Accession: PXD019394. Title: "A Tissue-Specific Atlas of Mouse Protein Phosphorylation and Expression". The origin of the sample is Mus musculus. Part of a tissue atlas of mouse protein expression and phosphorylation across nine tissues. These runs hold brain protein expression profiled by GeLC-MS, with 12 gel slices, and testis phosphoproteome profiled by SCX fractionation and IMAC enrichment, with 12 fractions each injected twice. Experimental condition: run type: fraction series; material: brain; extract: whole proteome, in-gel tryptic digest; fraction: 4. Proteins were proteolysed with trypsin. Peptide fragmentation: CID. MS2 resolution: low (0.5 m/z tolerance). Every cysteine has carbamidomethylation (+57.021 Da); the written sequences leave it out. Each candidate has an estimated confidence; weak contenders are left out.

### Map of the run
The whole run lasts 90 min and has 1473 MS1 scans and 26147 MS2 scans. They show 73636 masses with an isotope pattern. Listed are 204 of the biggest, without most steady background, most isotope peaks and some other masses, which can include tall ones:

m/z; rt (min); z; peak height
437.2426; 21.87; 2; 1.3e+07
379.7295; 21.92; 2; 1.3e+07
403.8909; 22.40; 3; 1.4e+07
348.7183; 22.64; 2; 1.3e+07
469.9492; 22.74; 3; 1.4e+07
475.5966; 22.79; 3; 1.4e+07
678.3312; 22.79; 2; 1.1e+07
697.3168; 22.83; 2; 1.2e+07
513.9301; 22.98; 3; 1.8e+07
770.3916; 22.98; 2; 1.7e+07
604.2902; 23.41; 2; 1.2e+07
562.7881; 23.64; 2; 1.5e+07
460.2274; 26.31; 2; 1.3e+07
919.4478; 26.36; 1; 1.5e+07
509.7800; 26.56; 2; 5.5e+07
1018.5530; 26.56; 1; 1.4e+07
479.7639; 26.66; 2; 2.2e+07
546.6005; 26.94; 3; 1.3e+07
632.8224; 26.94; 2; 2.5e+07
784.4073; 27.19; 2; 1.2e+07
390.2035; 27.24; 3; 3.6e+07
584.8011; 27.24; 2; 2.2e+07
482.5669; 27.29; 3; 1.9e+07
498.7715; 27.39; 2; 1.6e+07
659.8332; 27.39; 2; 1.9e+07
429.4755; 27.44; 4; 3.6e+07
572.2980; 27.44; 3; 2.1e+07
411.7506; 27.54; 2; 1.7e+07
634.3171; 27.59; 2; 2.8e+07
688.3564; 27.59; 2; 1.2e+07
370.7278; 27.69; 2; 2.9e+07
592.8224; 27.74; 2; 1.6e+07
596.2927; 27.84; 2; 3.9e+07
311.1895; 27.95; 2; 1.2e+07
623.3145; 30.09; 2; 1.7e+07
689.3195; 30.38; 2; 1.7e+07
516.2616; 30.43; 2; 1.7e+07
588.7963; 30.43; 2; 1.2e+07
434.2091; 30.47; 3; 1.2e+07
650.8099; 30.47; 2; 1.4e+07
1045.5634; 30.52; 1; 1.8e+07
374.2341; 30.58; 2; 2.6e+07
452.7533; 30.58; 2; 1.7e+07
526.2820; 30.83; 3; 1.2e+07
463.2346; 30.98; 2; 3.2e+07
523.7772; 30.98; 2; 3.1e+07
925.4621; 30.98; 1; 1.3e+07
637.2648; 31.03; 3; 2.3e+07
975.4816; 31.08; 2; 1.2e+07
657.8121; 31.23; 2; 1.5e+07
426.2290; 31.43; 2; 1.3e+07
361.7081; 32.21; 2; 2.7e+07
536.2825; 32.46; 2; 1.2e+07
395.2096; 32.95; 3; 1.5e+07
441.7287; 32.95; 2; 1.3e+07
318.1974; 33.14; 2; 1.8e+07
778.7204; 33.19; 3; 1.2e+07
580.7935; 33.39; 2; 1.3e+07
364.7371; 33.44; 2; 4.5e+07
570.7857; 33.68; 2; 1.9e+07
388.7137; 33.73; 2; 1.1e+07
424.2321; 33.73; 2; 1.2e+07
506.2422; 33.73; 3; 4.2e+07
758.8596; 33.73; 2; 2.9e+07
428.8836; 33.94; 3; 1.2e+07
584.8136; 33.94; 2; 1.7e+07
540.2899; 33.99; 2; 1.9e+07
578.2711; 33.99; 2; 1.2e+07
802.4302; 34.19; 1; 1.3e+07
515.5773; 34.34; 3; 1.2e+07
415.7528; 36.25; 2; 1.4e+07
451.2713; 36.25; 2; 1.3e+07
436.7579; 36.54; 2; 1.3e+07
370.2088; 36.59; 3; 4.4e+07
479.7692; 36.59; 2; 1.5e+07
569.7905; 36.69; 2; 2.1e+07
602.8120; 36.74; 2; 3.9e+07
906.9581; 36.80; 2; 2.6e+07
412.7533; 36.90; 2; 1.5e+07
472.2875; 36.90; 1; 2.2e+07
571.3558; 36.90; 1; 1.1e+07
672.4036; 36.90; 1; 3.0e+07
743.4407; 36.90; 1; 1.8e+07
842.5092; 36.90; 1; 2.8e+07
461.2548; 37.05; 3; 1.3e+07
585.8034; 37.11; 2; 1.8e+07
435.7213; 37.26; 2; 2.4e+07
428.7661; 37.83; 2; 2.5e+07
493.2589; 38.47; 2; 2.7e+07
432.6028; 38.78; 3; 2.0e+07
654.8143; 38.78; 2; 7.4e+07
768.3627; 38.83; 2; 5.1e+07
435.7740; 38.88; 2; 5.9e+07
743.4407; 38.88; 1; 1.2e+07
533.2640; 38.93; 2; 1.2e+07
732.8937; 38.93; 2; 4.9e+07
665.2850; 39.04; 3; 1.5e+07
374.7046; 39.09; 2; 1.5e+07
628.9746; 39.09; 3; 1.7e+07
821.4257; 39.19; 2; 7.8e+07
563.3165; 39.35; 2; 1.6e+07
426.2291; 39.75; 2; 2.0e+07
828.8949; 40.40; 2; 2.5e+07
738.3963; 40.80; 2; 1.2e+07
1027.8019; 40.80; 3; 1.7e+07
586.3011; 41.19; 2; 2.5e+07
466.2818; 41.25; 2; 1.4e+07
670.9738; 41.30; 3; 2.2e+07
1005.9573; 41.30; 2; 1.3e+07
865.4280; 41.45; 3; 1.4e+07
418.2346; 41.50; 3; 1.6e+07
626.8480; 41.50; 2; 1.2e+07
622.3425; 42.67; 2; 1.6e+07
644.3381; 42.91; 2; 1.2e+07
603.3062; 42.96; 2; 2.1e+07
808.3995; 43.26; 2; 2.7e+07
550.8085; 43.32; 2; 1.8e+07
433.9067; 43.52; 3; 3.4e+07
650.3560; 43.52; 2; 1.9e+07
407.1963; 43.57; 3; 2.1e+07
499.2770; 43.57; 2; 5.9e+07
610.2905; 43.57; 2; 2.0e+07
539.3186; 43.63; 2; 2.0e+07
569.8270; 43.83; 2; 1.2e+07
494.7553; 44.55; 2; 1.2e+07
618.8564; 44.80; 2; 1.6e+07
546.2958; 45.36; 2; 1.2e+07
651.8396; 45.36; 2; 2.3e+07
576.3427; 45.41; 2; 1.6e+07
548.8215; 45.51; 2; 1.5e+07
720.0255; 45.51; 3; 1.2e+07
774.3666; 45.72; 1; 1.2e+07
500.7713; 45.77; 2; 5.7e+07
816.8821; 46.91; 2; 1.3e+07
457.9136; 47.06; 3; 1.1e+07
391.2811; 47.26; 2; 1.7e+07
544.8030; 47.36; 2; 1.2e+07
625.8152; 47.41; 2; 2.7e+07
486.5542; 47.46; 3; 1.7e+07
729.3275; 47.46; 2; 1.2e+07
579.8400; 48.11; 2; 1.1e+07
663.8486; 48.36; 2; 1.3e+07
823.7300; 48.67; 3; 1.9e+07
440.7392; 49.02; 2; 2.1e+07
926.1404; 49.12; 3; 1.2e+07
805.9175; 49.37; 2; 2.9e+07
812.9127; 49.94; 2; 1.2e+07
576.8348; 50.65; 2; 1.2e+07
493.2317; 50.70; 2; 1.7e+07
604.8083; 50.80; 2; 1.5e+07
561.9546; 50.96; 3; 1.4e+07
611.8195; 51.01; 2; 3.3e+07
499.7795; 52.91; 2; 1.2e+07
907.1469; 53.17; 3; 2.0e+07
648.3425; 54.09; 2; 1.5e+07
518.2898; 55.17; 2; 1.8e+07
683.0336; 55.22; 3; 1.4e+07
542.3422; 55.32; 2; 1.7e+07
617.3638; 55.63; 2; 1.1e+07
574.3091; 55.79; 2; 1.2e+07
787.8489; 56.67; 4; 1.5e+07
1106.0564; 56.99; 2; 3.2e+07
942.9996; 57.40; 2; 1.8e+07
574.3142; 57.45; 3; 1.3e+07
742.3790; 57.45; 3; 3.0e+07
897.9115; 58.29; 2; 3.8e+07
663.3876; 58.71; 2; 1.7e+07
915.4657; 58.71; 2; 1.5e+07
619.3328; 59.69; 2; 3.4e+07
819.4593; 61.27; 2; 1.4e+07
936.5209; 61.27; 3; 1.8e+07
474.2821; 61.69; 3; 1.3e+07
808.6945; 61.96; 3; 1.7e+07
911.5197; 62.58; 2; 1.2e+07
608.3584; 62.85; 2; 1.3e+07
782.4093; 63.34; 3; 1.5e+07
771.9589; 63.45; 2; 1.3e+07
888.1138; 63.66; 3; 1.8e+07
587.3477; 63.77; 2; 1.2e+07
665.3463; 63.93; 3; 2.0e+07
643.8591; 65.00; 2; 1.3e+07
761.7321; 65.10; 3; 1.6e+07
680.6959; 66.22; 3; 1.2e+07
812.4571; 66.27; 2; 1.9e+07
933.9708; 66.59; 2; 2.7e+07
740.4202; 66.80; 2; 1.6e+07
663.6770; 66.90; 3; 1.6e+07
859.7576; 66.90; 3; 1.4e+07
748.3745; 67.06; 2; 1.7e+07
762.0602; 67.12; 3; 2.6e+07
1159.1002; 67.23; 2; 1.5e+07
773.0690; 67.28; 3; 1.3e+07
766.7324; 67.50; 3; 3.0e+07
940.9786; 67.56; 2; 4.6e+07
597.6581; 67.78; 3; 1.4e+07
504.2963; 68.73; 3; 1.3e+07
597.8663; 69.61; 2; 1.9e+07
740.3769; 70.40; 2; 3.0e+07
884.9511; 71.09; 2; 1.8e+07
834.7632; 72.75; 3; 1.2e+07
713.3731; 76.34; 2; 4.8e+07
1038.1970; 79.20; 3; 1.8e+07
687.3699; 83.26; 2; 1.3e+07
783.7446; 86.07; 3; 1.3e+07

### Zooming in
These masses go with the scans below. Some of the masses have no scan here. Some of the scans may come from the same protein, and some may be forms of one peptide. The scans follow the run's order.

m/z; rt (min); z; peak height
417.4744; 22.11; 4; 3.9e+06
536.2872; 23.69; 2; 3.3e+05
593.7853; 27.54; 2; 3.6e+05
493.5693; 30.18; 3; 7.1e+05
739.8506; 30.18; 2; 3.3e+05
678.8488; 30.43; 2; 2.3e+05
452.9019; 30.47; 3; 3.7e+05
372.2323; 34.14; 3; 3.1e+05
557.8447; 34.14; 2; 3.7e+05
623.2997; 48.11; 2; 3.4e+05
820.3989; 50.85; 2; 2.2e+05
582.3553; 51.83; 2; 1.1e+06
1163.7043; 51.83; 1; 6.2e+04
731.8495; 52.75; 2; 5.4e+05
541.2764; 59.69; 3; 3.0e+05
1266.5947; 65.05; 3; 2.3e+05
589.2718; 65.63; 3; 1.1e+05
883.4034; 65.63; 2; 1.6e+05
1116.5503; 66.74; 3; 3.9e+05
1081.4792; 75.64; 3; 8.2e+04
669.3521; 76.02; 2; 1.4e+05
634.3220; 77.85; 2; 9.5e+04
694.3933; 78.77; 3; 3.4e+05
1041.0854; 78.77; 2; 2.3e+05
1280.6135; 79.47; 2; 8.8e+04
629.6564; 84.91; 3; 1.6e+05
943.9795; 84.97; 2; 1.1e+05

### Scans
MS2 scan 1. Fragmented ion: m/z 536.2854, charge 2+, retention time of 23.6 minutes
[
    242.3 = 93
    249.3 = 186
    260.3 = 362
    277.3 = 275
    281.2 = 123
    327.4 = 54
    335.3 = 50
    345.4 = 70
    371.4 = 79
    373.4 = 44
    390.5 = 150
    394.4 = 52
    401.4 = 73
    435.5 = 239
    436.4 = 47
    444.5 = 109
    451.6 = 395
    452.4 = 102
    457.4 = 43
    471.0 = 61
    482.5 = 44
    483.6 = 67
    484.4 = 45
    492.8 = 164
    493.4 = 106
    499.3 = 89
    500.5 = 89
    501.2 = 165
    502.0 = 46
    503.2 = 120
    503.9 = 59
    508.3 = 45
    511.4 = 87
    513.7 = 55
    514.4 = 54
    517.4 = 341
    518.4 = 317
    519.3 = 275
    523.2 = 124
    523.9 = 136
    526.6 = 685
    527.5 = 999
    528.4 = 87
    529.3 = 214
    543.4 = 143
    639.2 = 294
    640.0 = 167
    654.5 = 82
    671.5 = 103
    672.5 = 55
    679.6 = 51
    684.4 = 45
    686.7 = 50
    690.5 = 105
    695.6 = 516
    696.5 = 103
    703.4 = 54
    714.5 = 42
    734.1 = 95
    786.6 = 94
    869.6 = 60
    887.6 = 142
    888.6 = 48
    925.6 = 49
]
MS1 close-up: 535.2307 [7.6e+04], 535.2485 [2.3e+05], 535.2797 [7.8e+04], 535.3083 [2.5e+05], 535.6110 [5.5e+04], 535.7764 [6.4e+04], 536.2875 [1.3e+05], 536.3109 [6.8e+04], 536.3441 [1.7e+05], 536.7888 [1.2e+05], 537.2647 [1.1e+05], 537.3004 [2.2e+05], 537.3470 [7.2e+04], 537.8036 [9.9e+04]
Match: SPTDQPTVVK, probability 0.99
Protein: Histone deacetylase 5 (Hdac5, Q9Z2V6)
Assigned peaks: 345.4: y(3), 401.4: b(4), 444.5: y(8)++, 492.8: y(9)++, 511.4: b(5)-H2O, 527.5: p-H2O++, 529.3: b(5), 543.4: y(5), 654.5: y(6)-NH3, 671.5: y(6), 672.5: y(6) iso1, 786.6: y(7), 869.6: y(8)-H2O, 887.6: y(8), 888.6: y(8) iso1, 925.6: b(9)

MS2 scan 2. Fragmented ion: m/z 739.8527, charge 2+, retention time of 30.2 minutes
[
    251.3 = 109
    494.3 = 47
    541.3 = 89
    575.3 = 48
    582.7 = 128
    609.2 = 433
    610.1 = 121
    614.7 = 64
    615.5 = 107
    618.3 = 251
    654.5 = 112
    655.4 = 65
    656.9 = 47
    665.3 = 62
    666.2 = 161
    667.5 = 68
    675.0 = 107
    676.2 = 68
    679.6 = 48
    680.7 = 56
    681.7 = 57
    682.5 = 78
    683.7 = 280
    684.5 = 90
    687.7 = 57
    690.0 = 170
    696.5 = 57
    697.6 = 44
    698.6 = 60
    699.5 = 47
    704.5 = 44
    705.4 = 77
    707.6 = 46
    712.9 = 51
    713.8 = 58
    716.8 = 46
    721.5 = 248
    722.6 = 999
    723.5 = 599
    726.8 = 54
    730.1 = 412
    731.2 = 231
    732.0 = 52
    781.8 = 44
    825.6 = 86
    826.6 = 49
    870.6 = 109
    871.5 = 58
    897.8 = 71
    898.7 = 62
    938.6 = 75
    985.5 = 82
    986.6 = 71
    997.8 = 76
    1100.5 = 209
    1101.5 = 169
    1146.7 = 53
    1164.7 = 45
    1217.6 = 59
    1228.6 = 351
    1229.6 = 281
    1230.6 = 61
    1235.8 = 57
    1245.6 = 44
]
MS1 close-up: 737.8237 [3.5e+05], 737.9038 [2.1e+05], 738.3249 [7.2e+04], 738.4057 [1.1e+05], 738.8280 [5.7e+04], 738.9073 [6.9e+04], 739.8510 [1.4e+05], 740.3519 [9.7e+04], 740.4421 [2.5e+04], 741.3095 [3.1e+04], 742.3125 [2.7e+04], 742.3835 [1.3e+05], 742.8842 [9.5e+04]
Match: LHKDDTDICFSK, probability 0.99
Protein: Ras-specific guanine nucleotide-releasing factor 2 (Rasgrf2, P70392)
Assigned peaks: 251.3: b(2), 494.3: b(4), 541.3: y(4), 609.2: b(5), 610.1: b(5) iso1, 654.5: y(5), 683.7: y(11)++, 870.6: y(7), 871.5: y(7) iso1, 938.6: b(8), 985.5: y(8), 1100.5: y(9), 1101.5: y(9) iso1, 1217.6: a(10), 1228.6: y(10), 1229.6: y(10) iso1, 1245.6: b(10)

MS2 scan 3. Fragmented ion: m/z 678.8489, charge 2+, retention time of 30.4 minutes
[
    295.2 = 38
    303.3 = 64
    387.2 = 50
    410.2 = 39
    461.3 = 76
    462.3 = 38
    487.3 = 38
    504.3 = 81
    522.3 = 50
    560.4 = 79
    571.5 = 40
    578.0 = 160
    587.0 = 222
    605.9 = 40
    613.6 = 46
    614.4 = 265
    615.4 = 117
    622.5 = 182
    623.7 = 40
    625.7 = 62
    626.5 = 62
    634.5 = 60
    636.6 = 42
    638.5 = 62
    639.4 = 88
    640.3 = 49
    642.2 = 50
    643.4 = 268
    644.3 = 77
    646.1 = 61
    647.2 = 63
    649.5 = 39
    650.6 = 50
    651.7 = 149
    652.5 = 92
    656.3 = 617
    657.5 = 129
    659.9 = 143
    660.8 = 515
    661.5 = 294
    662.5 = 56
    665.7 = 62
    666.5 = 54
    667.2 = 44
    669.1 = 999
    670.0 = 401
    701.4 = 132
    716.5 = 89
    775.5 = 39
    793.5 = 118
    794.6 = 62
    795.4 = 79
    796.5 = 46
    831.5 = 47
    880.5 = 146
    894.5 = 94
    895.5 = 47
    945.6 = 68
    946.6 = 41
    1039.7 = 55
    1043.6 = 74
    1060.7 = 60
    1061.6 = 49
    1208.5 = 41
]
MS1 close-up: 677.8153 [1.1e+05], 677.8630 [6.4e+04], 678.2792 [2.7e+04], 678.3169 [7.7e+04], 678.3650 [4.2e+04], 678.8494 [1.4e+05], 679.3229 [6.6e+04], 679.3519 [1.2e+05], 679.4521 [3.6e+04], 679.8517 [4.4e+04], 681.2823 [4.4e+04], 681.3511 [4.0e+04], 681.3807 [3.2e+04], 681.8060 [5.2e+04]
Match: IAEYSHPQLGGGK, probability 0.99
Protein: Protocadherin 17 (Pcdh17, Q5HZI5)
Assigned peaks: 587.0: y(11)++, 622.5: y(12)++, 639.4: y(7)-NH3, 640.3: y(7)-NH3 iso1, 656.3: y(7), 657.5: y(7) iso1, 701.4: b(6), 775.5: y(8)-H2O, 793.5: y(8), 794.6: y(8) iso1, 880.5: y(9), 1039.7: b(9), 1043.6: y(10)

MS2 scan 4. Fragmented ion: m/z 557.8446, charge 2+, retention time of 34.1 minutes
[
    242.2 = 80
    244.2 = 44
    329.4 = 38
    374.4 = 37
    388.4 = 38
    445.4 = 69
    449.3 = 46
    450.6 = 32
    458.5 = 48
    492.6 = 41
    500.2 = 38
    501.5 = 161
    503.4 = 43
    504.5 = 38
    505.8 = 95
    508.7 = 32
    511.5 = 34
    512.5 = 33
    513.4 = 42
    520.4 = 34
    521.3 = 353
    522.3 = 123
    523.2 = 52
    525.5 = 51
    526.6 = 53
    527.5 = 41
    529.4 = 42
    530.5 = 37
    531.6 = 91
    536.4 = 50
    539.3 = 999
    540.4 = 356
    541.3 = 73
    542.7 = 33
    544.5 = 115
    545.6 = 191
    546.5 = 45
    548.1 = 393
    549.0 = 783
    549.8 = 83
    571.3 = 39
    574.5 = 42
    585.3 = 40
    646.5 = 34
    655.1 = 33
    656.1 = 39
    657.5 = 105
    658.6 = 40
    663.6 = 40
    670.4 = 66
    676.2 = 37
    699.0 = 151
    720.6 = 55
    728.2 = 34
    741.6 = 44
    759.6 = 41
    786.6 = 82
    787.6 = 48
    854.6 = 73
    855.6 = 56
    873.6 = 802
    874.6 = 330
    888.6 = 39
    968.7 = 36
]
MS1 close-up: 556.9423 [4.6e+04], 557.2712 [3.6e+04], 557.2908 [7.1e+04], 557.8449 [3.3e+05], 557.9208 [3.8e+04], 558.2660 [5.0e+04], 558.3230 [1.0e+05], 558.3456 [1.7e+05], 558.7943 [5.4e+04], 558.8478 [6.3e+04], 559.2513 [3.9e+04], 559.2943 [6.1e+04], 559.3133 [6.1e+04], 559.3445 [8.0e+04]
Match: LKSEIVALNK, probability 0.99
Protein: Ras-specific guanine nucleotide-releasing factor 2 (Rasgrf2, P70392)
Assigned peaks: 242.2: b(2), 244.2: y(2)-NH3, 374.4: y(3), 445.4: y(4), 458.5: b(4), 501.5: y(9)++, 544.5: y(5), 549.0: p-H2O++, 571.3: b(5), 657.5: y(6), 658.6: y(6) iso1, 741.6: b(7), 786.6: y(7), 787.6: y(7) iso1, 854.6: b(8), 873.6: y(8), 874.6: y(8) iso1, 968.7: b(9)

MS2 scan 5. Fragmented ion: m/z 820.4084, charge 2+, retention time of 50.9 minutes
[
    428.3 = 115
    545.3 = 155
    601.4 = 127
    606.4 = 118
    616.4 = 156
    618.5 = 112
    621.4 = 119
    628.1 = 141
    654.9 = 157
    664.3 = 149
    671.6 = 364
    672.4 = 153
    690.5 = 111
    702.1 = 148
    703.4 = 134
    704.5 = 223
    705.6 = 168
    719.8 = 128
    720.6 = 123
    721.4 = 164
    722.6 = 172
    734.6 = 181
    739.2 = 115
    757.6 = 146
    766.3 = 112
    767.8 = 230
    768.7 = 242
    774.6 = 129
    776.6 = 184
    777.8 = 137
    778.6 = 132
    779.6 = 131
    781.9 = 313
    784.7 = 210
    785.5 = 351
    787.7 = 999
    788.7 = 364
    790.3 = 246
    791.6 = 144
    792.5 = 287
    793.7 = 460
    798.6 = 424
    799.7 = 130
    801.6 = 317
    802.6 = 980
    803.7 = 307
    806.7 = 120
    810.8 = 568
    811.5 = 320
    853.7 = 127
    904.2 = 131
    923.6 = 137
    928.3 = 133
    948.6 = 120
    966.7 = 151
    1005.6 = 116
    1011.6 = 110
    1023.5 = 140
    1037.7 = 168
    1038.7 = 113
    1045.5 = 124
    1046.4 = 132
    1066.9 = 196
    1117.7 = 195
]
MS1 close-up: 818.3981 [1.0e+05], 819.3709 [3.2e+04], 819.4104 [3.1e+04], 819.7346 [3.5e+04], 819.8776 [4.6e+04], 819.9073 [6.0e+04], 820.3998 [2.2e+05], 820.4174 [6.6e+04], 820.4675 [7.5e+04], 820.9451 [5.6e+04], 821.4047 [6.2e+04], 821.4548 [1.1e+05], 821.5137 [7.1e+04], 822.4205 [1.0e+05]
Match: none found

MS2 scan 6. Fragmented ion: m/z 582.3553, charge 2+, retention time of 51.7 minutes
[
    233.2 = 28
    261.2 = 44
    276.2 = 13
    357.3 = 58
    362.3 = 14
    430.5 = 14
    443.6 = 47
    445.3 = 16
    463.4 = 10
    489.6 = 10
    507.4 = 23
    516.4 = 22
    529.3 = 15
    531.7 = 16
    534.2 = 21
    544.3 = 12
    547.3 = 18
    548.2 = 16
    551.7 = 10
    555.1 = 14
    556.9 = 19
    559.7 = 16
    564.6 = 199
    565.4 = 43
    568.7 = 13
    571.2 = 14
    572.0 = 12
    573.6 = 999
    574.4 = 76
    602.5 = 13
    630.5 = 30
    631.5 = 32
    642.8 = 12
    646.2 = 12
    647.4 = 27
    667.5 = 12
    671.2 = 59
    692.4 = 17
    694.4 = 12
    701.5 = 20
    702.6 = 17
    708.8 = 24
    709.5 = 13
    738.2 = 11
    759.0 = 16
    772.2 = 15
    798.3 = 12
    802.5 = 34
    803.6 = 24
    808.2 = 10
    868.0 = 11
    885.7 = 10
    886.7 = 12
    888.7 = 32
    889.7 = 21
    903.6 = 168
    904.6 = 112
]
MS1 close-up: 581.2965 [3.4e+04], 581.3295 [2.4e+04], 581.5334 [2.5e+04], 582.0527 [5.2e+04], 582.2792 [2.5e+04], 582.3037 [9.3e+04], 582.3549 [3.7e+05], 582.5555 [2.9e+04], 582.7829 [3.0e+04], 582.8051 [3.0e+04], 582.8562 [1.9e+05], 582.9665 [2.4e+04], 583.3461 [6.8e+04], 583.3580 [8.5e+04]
Match: IFTTATVVLAK, probability 0.99
Protein: Ras-specific guanine nucleotide-releasing factor 2 (Rasgrf2, P70392)
Assigned peaks: 233.2: a(2), 261.2: b(2), 516.4: b(5)-H2O, 534.2: b(5), 573.6: p-H2O++, 630.5: y(6), 701.5: y(7), 802.5: y(8), 903.6: y(9), 904.6: y(9) iso1

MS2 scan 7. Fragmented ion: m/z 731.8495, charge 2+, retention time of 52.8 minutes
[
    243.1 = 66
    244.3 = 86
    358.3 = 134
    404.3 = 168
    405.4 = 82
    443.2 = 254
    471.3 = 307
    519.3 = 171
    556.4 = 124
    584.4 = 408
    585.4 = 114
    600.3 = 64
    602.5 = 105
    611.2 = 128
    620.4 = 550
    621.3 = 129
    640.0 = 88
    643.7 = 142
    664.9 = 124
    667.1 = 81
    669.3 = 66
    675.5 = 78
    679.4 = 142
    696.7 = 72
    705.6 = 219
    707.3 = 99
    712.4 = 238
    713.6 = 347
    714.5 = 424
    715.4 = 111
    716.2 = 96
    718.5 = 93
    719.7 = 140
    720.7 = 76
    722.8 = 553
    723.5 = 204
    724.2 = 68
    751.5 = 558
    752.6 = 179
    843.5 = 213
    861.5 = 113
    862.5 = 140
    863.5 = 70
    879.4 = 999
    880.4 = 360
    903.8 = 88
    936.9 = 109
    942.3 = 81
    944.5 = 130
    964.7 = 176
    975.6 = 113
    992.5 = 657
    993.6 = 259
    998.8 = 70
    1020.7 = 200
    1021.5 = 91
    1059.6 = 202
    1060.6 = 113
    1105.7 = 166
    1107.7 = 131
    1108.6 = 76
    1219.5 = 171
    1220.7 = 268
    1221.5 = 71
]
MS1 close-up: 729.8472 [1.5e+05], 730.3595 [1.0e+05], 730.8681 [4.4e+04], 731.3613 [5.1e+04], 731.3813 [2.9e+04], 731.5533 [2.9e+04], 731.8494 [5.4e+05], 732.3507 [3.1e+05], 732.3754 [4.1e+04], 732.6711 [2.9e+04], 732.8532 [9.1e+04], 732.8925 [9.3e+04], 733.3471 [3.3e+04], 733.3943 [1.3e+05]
Match: LEDIIQMTDCPK, probability 0.99
Protein: Ras-specific guanine nucleotide-releasing factor 2 (Rasgrf2, P70392)
Assigned peaks: 243.1: b(2), 244.3: y(2), 358.3: b(3), 404.3: y(3), 471.3: b(4), 519.3: y(4), 556.4: a(5), 584.4: b(5), 585.4: b(5) iso1, 620.4: y(5), 621.3: y(5) iso1, 675.5: y(11)++, 712.4: b(6), 722.8: p-H2O++, 751.5: y(6), 752.6: y(6) iso1, 843.5: b(7), 861.5: y(7)-H2O, 879.4: y(7), 880.4: y(7) iso1, 944.5: b(8), 992.5: y(8), 993.6: y(8) iso1, 1059.6: b(9), 1060.6: b(9) iso1, 1105.7: y(9), 1219.5: b(10), 1220.7: y(10), 1221.5: y(10) iso1

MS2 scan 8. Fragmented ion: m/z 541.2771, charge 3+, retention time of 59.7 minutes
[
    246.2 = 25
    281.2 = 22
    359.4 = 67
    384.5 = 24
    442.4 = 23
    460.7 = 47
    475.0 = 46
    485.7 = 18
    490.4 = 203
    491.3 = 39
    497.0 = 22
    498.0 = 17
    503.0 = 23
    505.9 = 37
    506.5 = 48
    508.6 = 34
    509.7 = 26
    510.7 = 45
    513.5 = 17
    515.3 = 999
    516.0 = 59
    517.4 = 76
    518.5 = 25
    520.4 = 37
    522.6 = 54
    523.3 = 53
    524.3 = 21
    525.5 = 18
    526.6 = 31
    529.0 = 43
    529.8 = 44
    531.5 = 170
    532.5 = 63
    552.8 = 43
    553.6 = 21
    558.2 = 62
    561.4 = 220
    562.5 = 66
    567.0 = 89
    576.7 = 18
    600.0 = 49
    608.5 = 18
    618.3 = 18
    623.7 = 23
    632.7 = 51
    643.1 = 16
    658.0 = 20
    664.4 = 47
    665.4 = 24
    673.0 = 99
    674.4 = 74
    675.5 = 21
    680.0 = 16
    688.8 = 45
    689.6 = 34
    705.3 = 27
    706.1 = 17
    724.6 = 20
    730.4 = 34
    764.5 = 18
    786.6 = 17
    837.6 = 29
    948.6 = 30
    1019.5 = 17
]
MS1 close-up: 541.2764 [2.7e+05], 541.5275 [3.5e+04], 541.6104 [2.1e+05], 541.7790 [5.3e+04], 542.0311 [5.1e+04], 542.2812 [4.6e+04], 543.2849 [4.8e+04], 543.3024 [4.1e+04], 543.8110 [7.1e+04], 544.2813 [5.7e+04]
Match: YNEGHALYLAMLAR, probability 0.99
Protein: Ras-specific guanine nucleotide-releasing factor 2 (Rasgrf2, P70392)
Assigned peaks: 246.2: y(2), 359.4: y(3), 490.4: y(4), 491.3: y(4) iso1, 531.5: b(9)++, 561.4: y(5), 562.5: y(5) iso1, 567.0: b(10)++, 673.0: y(12)++, 674.4: y(6), 675.5: y(6) iso1, 724.6: b(13)++, 837.6: y(7), 948.6: b(8)

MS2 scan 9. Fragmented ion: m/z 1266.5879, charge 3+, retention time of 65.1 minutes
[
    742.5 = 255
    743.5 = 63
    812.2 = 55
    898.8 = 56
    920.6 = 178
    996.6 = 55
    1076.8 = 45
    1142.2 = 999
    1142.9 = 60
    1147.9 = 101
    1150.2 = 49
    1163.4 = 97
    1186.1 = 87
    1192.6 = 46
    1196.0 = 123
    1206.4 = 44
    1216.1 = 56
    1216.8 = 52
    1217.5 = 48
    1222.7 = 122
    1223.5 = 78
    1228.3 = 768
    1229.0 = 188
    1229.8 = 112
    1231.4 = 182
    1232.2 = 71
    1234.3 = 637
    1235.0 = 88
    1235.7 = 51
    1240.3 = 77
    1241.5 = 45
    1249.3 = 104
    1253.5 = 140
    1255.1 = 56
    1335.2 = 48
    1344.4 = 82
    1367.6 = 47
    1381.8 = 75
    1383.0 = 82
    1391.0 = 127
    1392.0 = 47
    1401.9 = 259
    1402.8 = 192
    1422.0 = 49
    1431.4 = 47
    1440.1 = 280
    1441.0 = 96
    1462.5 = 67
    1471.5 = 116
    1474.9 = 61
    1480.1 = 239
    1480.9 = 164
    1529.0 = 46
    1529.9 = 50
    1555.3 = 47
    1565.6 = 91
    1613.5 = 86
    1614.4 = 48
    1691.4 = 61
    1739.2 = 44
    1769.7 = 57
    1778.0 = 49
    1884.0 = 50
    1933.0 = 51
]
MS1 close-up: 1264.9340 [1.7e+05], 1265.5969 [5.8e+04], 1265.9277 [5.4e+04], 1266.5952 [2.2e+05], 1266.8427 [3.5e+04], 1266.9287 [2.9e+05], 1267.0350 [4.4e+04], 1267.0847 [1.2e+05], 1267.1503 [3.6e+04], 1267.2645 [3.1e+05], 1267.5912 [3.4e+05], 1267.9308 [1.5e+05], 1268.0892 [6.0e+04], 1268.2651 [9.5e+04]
Match: no peptide assigned

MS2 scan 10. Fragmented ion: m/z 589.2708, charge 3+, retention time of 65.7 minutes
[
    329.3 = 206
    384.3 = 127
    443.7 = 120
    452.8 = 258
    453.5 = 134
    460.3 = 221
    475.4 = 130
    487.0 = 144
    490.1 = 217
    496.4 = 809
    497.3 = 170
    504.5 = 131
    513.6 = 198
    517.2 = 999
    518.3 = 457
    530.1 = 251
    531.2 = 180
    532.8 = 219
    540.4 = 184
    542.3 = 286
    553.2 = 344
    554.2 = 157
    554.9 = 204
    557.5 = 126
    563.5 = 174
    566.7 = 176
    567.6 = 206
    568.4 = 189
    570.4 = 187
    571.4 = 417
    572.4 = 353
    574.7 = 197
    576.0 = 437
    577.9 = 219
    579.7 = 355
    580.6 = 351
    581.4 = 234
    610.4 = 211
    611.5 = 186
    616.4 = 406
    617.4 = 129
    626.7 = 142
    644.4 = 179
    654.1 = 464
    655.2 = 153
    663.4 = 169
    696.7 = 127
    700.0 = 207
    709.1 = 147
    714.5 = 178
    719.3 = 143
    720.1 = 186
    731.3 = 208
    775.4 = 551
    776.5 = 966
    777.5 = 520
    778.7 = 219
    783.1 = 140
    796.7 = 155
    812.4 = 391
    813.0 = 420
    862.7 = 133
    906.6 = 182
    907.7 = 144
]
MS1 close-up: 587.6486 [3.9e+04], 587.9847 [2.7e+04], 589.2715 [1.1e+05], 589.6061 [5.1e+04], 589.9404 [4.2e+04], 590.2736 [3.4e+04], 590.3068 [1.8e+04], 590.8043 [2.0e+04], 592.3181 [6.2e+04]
Match: AAWMSDISQCVDNIR, probability 0.99
Protein: Ras-specific guanine nucleotide-releasing factor 2 (Rasgrf2, P70392)
Assigned peaks: 452.8: y(7)++, 460.3: b(4), 496.4: y(8)++, 517.2: y(4), 518.3: y(4) iso1, 553.2: y(9)++, 576.0: b(10)++, 610.4: y(10)++, 616.4: y(5), 617.4: y(5) iso1, 654.1: y(11)++, 719.3: y(12)++, 775.4: b(7), 776.5: y(6), 777.5: y(6) iso1, 796.7: b(14)++, 812.4: y(13)++

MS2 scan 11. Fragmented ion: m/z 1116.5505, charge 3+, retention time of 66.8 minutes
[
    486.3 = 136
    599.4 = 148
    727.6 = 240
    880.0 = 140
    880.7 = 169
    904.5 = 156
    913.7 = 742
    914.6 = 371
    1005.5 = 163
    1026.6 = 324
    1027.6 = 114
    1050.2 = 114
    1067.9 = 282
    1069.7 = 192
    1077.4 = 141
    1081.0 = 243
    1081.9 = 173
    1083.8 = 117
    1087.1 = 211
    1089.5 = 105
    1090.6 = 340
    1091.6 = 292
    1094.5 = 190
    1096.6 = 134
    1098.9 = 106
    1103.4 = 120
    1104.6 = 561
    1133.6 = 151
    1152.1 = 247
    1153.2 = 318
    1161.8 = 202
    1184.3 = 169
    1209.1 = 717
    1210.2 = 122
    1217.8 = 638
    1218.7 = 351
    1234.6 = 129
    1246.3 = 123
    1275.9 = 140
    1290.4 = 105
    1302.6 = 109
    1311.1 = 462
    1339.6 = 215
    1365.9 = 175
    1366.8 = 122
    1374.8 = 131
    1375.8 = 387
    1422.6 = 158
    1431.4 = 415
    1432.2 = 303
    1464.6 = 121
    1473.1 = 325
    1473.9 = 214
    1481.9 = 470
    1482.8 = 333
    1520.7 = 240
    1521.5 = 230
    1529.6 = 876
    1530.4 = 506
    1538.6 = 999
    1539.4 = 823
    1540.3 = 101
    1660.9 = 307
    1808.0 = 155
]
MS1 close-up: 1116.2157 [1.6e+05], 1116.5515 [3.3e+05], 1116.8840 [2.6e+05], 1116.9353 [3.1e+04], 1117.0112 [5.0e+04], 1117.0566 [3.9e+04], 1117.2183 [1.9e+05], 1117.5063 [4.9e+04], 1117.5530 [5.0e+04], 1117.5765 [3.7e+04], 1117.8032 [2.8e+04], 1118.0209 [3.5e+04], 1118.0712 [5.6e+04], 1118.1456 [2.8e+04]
Match: QPTTHPEETEEELTEQQEALLGEGALTIPR at M+1, probability 0.70 / Q[+0.9840]PTTHPEETEEELTEQQEALLGEGALTIPR, probability 0.10 / none of these, probability 0.20
Protein: Histone deacetylase 5 (Hdac5, Q9Z2V6), if the peptide is right
Assigned peaks, assuming the first: 486.3: y(4), 599.4: y(5), 727.6: y(7), 904.5: y(17)-H2O++, 913.7: y(9) or y(17)++, 1026.6: y(10), 1027.6: y(10) iso1, 1104.6: b(19)++, 1133.6: b(10)-NH3, 1152.1: b(20)-H2O++, 1217.8: b(21)++, 1246.3: b(22)++, 1339.6: y(13) or b(24)++, 1365.9: b(25)-H2O++, 1374.8: b(25)++, 1431.4: b(26)++, 1481.9: b(27)++, 1538.6: b(28)++

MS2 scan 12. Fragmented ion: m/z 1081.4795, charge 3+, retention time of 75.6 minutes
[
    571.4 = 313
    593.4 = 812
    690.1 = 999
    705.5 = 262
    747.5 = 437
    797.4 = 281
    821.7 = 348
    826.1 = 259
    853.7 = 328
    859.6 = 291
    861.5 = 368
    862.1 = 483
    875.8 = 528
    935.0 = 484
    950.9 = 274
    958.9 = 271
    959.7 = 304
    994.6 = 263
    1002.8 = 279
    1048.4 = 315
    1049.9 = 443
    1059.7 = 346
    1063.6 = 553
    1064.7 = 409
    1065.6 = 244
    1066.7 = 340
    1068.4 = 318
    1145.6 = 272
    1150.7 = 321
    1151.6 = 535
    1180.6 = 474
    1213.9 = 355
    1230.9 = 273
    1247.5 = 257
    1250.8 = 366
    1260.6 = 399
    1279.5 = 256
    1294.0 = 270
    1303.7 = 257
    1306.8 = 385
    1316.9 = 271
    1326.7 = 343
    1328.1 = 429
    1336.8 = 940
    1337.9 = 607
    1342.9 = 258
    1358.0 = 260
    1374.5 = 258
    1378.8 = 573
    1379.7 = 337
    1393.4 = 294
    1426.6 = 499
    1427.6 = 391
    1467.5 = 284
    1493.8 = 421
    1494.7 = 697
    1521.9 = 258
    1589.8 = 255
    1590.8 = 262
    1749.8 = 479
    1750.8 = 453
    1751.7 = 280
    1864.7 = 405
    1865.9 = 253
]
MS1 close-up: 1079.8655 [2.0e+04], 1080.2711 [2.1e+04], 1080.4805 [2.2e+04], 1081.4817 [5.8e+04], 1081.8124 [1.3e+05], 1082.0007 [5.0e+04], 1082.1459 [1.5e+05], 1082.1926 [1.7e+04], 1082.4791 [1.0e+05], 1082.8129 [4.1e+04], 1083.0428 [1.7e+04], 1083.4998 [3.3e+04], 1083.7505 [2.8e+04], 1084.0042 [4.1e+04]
Match: SLQEIGDTDDNWFEVDPTDDEDLPTTFK, probability 0.90
Protein: E3 ubiquitin-protein ligase DZIP3 (Dzip3, Q7TPV2)
Assigned peaks: 571.4: b(5), 593.4: y(5), 690.1: y(12)++, 747.5: y(13)++, 821.7: y(7), 826.1: b(14)++, 861.5: y(15)++, 875.8: b(15)++, 935.0: y(16)++, 1065.6: y(9), 1180.6: y(10), 1250.8: y(21)++, 1316.9: b(23)-H2O++, 1336.8: y(23)++, 1374.5: b(12) or b(24)++, 1378.8: y(12), 1379.7: y(12) iso1, 1393.4: y(24)++, 1493.8: y(13), 1521.9: y(26)++, 1749.8: b(15), 1750.8: b(15) iso1, 1864.7: b(16), 1865.9: b(16) iso1

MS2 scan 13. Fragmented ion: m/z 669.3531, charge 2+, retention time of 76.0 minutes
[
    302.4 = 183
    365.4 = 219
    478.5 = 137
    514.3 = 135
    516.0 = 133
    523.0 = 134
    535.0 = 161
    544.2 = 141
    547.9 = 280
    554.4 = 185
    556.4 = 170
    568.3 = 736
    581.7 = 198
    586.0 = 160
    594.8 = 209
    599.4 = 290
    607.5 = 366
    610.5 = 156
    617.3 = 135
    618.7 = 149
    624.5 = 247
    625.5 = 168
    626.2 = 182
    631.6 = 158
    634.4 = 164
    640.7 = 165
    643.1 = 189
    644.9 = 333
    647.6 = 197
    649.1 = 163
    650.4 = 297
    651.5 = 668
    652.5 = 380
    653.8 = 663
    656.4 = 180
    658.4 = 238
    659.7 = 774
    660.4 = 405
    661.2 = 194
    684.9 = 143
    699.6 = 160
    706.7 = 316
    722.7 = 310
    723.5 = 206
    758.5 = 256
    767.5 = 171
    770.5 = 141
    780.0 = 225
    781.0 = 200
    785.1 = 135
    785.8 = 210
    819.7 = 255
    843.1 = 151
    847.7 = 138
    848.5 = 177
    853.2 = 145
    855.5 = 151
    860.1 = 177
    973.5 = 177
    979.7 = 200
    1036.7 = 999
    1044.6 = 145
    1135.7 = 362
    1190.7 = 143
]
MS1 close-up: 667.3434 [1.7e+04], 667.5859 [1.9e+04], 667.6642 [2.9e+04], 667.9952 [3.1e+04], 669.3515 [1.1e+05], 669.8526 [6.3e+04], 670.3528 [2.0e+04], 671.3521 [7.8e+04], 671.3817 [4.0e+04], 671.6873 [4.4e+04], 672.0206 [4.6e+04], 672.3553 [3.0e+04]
Match: MAVGCLVELAFK, probability 0.99
Protein: Histone deacetylase 5 (Hdac5, Q9Z2V6)
Assigned peaks: 302.4: b(3), 365.4: y(3), 478.5: y(4), 568.3: y(10)++, 607.5: y(5), 660.4: p-H2O++, 706.7: y(6), 819.7: y(7), 973.5: b(9), 979.7: y(8), 1036.7: y(9), 1044.6: b(10), 1135.7: y(10)

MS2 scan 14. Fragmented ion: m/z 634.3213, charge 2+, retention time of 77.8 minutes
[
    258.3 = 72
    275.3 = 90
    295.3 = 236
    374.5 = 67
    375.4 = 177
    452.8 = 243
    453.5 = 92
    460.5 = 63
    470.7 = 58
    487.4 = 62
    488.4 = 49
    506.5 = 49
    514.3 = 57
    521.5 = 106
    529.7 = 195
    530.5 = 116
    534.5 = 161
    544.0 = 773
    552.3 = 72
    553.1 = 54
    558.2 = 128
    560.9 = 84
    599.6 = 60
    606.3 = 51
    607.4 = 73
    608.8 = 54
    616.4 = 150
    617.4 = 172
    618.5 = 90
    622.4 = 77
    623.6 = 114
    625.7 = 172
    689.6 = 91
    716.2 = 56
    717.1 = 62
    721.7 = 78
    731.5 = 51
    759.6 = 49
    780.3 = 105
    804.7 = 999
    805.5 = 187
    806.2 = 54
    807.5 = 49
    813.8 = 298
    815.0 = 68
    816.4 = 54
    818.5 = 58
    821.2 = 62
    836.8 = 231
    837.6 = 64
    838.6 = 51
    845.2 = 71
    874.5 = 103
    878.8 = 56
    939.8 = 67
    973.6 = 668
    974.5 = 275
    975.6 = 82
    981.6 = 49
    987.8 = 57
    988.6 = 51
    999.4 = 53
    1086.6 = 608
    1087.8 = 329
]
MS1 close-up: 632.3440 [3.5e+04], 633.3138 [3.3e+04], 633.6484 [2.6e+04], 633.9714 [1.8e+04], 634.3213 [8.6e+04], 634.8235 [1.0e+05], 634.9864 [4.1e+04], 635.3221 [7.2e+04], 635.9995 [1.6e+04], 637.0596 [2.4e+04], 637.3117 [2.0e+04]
Match: YMSAVVENLNK, probability 0.99
Protein: Family with sequence similarity 186, member B (Fam186b, D3Z420)
Assigned peaks: 295.3: b(2), 374.5: y(3), 487.4: y(9)++, 544.0: y(10)-H2O++, 552.3: b(5), 617.4: y(5), 618.5: y(5) iso1, 625.7: p-H2O++, 780.3: b(7), 973.6: y(9), 974.5: y(9) iso1

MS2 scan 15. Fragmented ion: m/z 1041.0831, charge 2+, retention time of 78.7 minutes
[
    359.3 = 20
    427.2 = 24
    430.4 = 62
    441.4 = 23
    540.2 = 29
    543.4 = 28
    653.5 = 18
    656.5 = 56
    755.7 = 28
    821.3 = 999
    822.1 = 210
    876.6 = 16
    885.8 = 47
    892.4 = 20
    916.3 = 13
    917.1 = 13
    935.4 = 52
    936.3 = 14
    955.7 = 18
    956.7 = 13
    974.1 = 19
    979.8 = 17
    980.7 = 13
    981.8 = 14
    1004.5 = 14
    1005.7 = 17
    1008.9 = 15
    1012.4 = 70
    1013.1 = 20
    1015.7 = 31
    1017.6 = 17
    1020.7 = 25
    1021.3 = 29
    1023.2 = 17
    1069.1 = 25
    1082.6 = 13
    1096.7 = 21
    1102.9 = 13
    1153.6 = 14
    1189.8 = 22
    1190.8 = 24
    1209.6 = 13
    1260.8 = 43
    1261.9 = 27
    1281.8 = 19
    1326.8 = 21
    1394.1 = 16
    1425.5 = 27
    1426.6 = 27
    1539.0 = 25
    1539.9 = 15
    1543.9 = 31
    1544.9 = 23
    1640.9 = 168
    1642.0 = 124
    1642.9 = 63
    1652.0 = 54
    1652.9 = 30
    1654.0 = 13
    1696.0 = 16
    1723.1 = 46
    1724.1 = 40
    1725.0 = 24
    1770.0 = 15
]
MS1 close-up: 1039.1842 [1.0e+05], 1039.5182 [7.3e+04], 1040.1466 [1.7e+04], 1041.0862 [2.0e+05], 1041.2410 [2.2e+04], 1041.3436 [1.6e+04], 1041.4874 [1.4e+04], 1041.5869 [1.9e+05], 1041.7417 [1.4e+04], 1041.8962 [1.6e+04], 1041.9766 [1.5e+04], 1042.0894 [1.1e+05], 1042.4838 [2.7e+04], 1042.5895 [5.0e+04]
Match: IVVEPPDAASFTVVLLAPSR, probability 0.99
Protein: Ras-specific guanine nucleotide-releasing factor 2 (Rasgrf2, P70392)
Assigned peaks: 359.3: y(3), 430.4: y(4), 441.4: b(4), 543.4: y(5), 656.5: y(6), 755.7: y(7), 821.3: y(16)++ or b(8), 885.8: y(17)++, 892.4: b(9), 935.4: y(18)++, 1189.8: y(11), 1260.8: y(12), 1261.9: y(12) iso1, 1326.8: b(13), 1539.0: b(15), 1539.9: b(15) iso1, 1543.9: y(15), 1544.9: y(15) iso1, 1640.9: y(16), 1642.0: y(16) iso1, 1652.0: b(16), 1652.9: b(16) iso1, 1723.1: b(17), 1724.1: b(17) iso1

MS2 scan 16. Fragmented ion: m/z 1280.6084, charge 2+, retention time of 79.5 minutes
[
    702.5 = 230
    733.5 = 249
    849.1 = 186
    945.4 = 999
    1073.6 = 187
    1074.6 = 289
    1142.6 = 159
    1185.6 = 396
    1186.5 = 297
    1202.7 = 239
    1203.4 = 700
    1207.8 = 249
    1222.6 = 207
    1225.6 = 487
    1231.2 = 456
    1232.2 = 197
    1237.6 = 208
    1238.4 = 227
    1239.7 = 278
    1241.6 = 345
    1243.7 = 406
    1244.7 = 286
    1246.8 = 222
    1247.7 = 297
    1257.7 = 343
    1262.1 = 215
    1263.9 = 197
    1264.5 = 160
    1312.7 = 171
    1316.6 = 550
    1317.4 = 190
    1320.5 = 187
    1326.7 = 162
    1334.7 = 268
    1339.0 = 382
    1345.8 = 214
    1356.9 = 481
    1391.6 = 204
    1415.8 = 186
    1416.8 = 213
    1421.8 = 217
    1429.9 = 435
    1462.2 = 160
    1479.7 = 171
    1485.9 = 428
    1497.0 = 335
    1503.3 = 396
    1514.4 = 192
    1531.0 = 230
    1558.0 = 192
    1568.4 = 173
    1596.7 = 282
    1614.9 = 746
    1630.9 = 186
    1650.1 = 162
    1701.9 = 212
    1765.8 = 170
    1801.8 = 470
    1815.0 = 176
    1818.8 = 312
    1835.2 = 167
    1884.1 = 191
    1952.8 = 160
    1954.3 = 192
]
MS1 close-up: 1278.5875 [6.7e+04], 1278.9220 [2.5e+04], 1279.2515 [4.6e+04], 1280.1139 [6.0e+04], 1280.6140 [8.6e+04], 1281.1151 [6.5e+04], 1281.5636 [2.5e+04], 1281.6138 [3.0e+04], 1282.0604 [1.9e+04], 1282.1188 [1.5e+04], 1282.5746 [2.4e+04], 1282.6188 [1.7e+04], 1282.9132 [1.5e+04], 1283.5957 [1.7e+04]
Match: TGGVLSLIQCTLIEEPDGSDDDPK at M+1, probability 0.90
Protein: Ras-specific guanine nucleotide-releasing factor 2 (Rasgrf2, P70392)
Assigned peaks: 733.5: y(7), 945.4: y(9), 1074.6: y(10), 1203.4: y(11), 1225.6: b(12)-H2O, 1243.7: b(12), 1244.7: b(12) iso1, 1316.6: y(12), 1317.4: y(12) iso1, 1356.9: b(13), 1485.9: b(14), 1614.9: b(15), 1801.8: y(16)-NH3, 1818.8: y(16), 1884.1: b(18)

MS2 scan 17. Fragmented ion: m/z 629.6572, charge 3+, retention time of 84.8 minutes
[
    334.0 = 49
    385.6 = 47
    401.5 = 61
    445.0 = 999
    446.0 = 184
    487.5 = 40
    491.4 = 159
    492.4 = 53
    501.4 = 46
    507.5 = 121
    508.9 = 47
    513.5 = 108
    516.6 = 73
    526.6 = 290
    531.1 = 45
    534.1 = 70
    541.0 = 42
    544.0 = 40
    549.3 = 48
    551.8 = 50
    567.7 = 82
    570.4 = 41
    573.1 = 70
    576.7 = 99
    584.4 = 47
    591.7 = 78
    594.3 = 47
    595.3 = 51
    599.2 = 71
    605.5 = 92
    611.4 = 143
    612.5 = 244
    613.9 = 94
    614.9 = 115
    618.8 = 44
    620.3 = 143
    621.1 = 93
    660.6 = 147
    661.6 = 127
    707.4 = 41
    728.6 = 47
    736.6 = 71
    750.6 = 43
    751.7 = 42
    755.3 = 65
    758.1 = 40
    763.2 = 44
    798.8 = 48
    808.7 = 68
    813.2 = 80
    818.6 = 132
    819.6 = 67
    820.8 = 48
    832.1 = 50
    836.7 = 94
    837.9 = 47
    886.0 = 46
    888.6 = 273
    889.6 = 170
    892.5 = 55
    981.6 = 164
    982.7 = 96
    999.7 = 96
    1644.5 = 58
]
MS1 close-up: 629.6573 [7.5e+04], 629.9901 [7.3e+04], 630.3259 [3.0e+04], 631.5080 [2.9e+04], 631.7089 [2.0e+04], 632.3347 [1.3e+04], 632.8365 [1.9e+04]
Match: MLETFLTYPMFQIPR, probability 0.99
Protein: Ras-specific guanine nucleotide-releasing factor 2 (Rasgrf2, P70392)
Assigned peaks: 445.0: y(7)++, 491.4: b(8)-H2O++, 513.5: y(4), 526.6: y(8)++, 576.7: y(9)++, 605.5: b(10)-H2O++ or b(5)-NH3, 660.6: y(5), 707.4: y(11)++, 813.2: y(13)-H2O++, 818.6: b(7)-H2O, 819.6: b(7)-H2O iso1, 836.7: b(7), 837.9: b(7) iso1, 888.6: y(7), 889.6: y(7) iso1, 981.6: b(8)-H2O, 982.7: b(8)-H2O iso1, 999.7: b(8)

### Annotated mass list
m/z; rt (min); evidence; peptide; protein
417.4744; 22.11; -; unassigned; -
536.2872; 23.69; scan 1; SPTDQPTVVK; Hdac5
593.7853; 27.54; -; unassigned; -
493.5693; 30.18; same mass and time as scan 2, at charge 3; LHKDDTDICFSK; Rasgrf2
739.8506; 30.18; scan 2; LHKDDTDICFSK; Rasgrf2
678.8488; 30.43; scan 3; IAEYSHPQLGGGK; Pcdh17
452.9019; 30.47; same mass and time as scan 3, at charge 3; IAEYSHPQLGGGK; Pcdh17
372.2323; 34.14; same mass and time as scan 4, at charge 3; LKSEIVALNK; Rasgrf2
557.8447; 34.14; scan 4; LKSEIVALNK; Rasgrf2
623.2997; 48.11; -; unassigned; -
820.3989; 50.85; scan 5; unassigned; -
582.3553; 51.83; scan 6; IFTTATVVLAK; Rasgrf2
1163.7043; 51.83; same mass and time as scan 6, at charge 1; IFTTATVVLAK; Rasgrf2
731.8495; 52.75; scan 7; LEDIIQMTDCPK; Rasgrf2
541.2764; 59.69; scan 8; YNEGHALYLAMLAR; Rasgrf2
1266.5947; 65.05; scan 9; unassigned; -
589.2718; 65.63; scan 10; AAWMSDISQCVDNIR; Rasgrf2
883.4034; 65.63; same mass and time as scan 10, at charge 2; AAWMSDISQCVDNIR; Rasgrf2
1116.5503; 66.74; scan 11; QPTTHPEETEEELTEQQEALLGEGALTIPR at M+1 (uncertain); Hdac5, if the peptide is right
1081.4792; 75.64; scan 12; SLQEIGDTDDNWFEVDPTDDEDLPTTFK; Dzip3
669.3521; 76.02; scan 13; MAVGCLVELAFK; Hdac5
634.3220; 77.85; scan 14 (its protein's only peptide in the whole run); YMSAVVENLNK; Fam186b (rests on one peptide)
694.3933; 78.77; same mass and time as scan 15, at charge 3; IVVEPPDAASFTVVLLAPSR; Rasgrf2
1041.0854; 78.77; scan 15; IVVEPPDAASFTVVLLAPSR; Rasgrf2
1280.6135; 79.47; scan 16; TGGVLSLIQCTLIEEPDGSDDDPK at M+1; Rasgrf2
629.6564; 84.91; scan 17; MLETFLTYPMFQIPR; Rasgrf2
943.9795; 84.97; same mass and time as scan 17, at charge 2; MLETFLTYPMFQIPR; Rasgrf2

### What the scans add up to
- Scans 1 and 13: 2 peptides of Histone deacetylase 5 (Hdac5, Q9Z2V6). These scans cover residues 660-669 and 794-805 of its 1113 residues. Scan 11 may belong here too.
- Scans 2, 4, 6, 7, 8, 10, 15, 16 and 17: 9 peptides of Ras-specific guanine nucleotide-releasing factor 2 (Rasgrf2, P70392). These scans cover residues 7-20, 178-187, 376-390, 518-541, 554-573, 577-591, 618-629, 671-681 and 935-946 of its 1189 residues.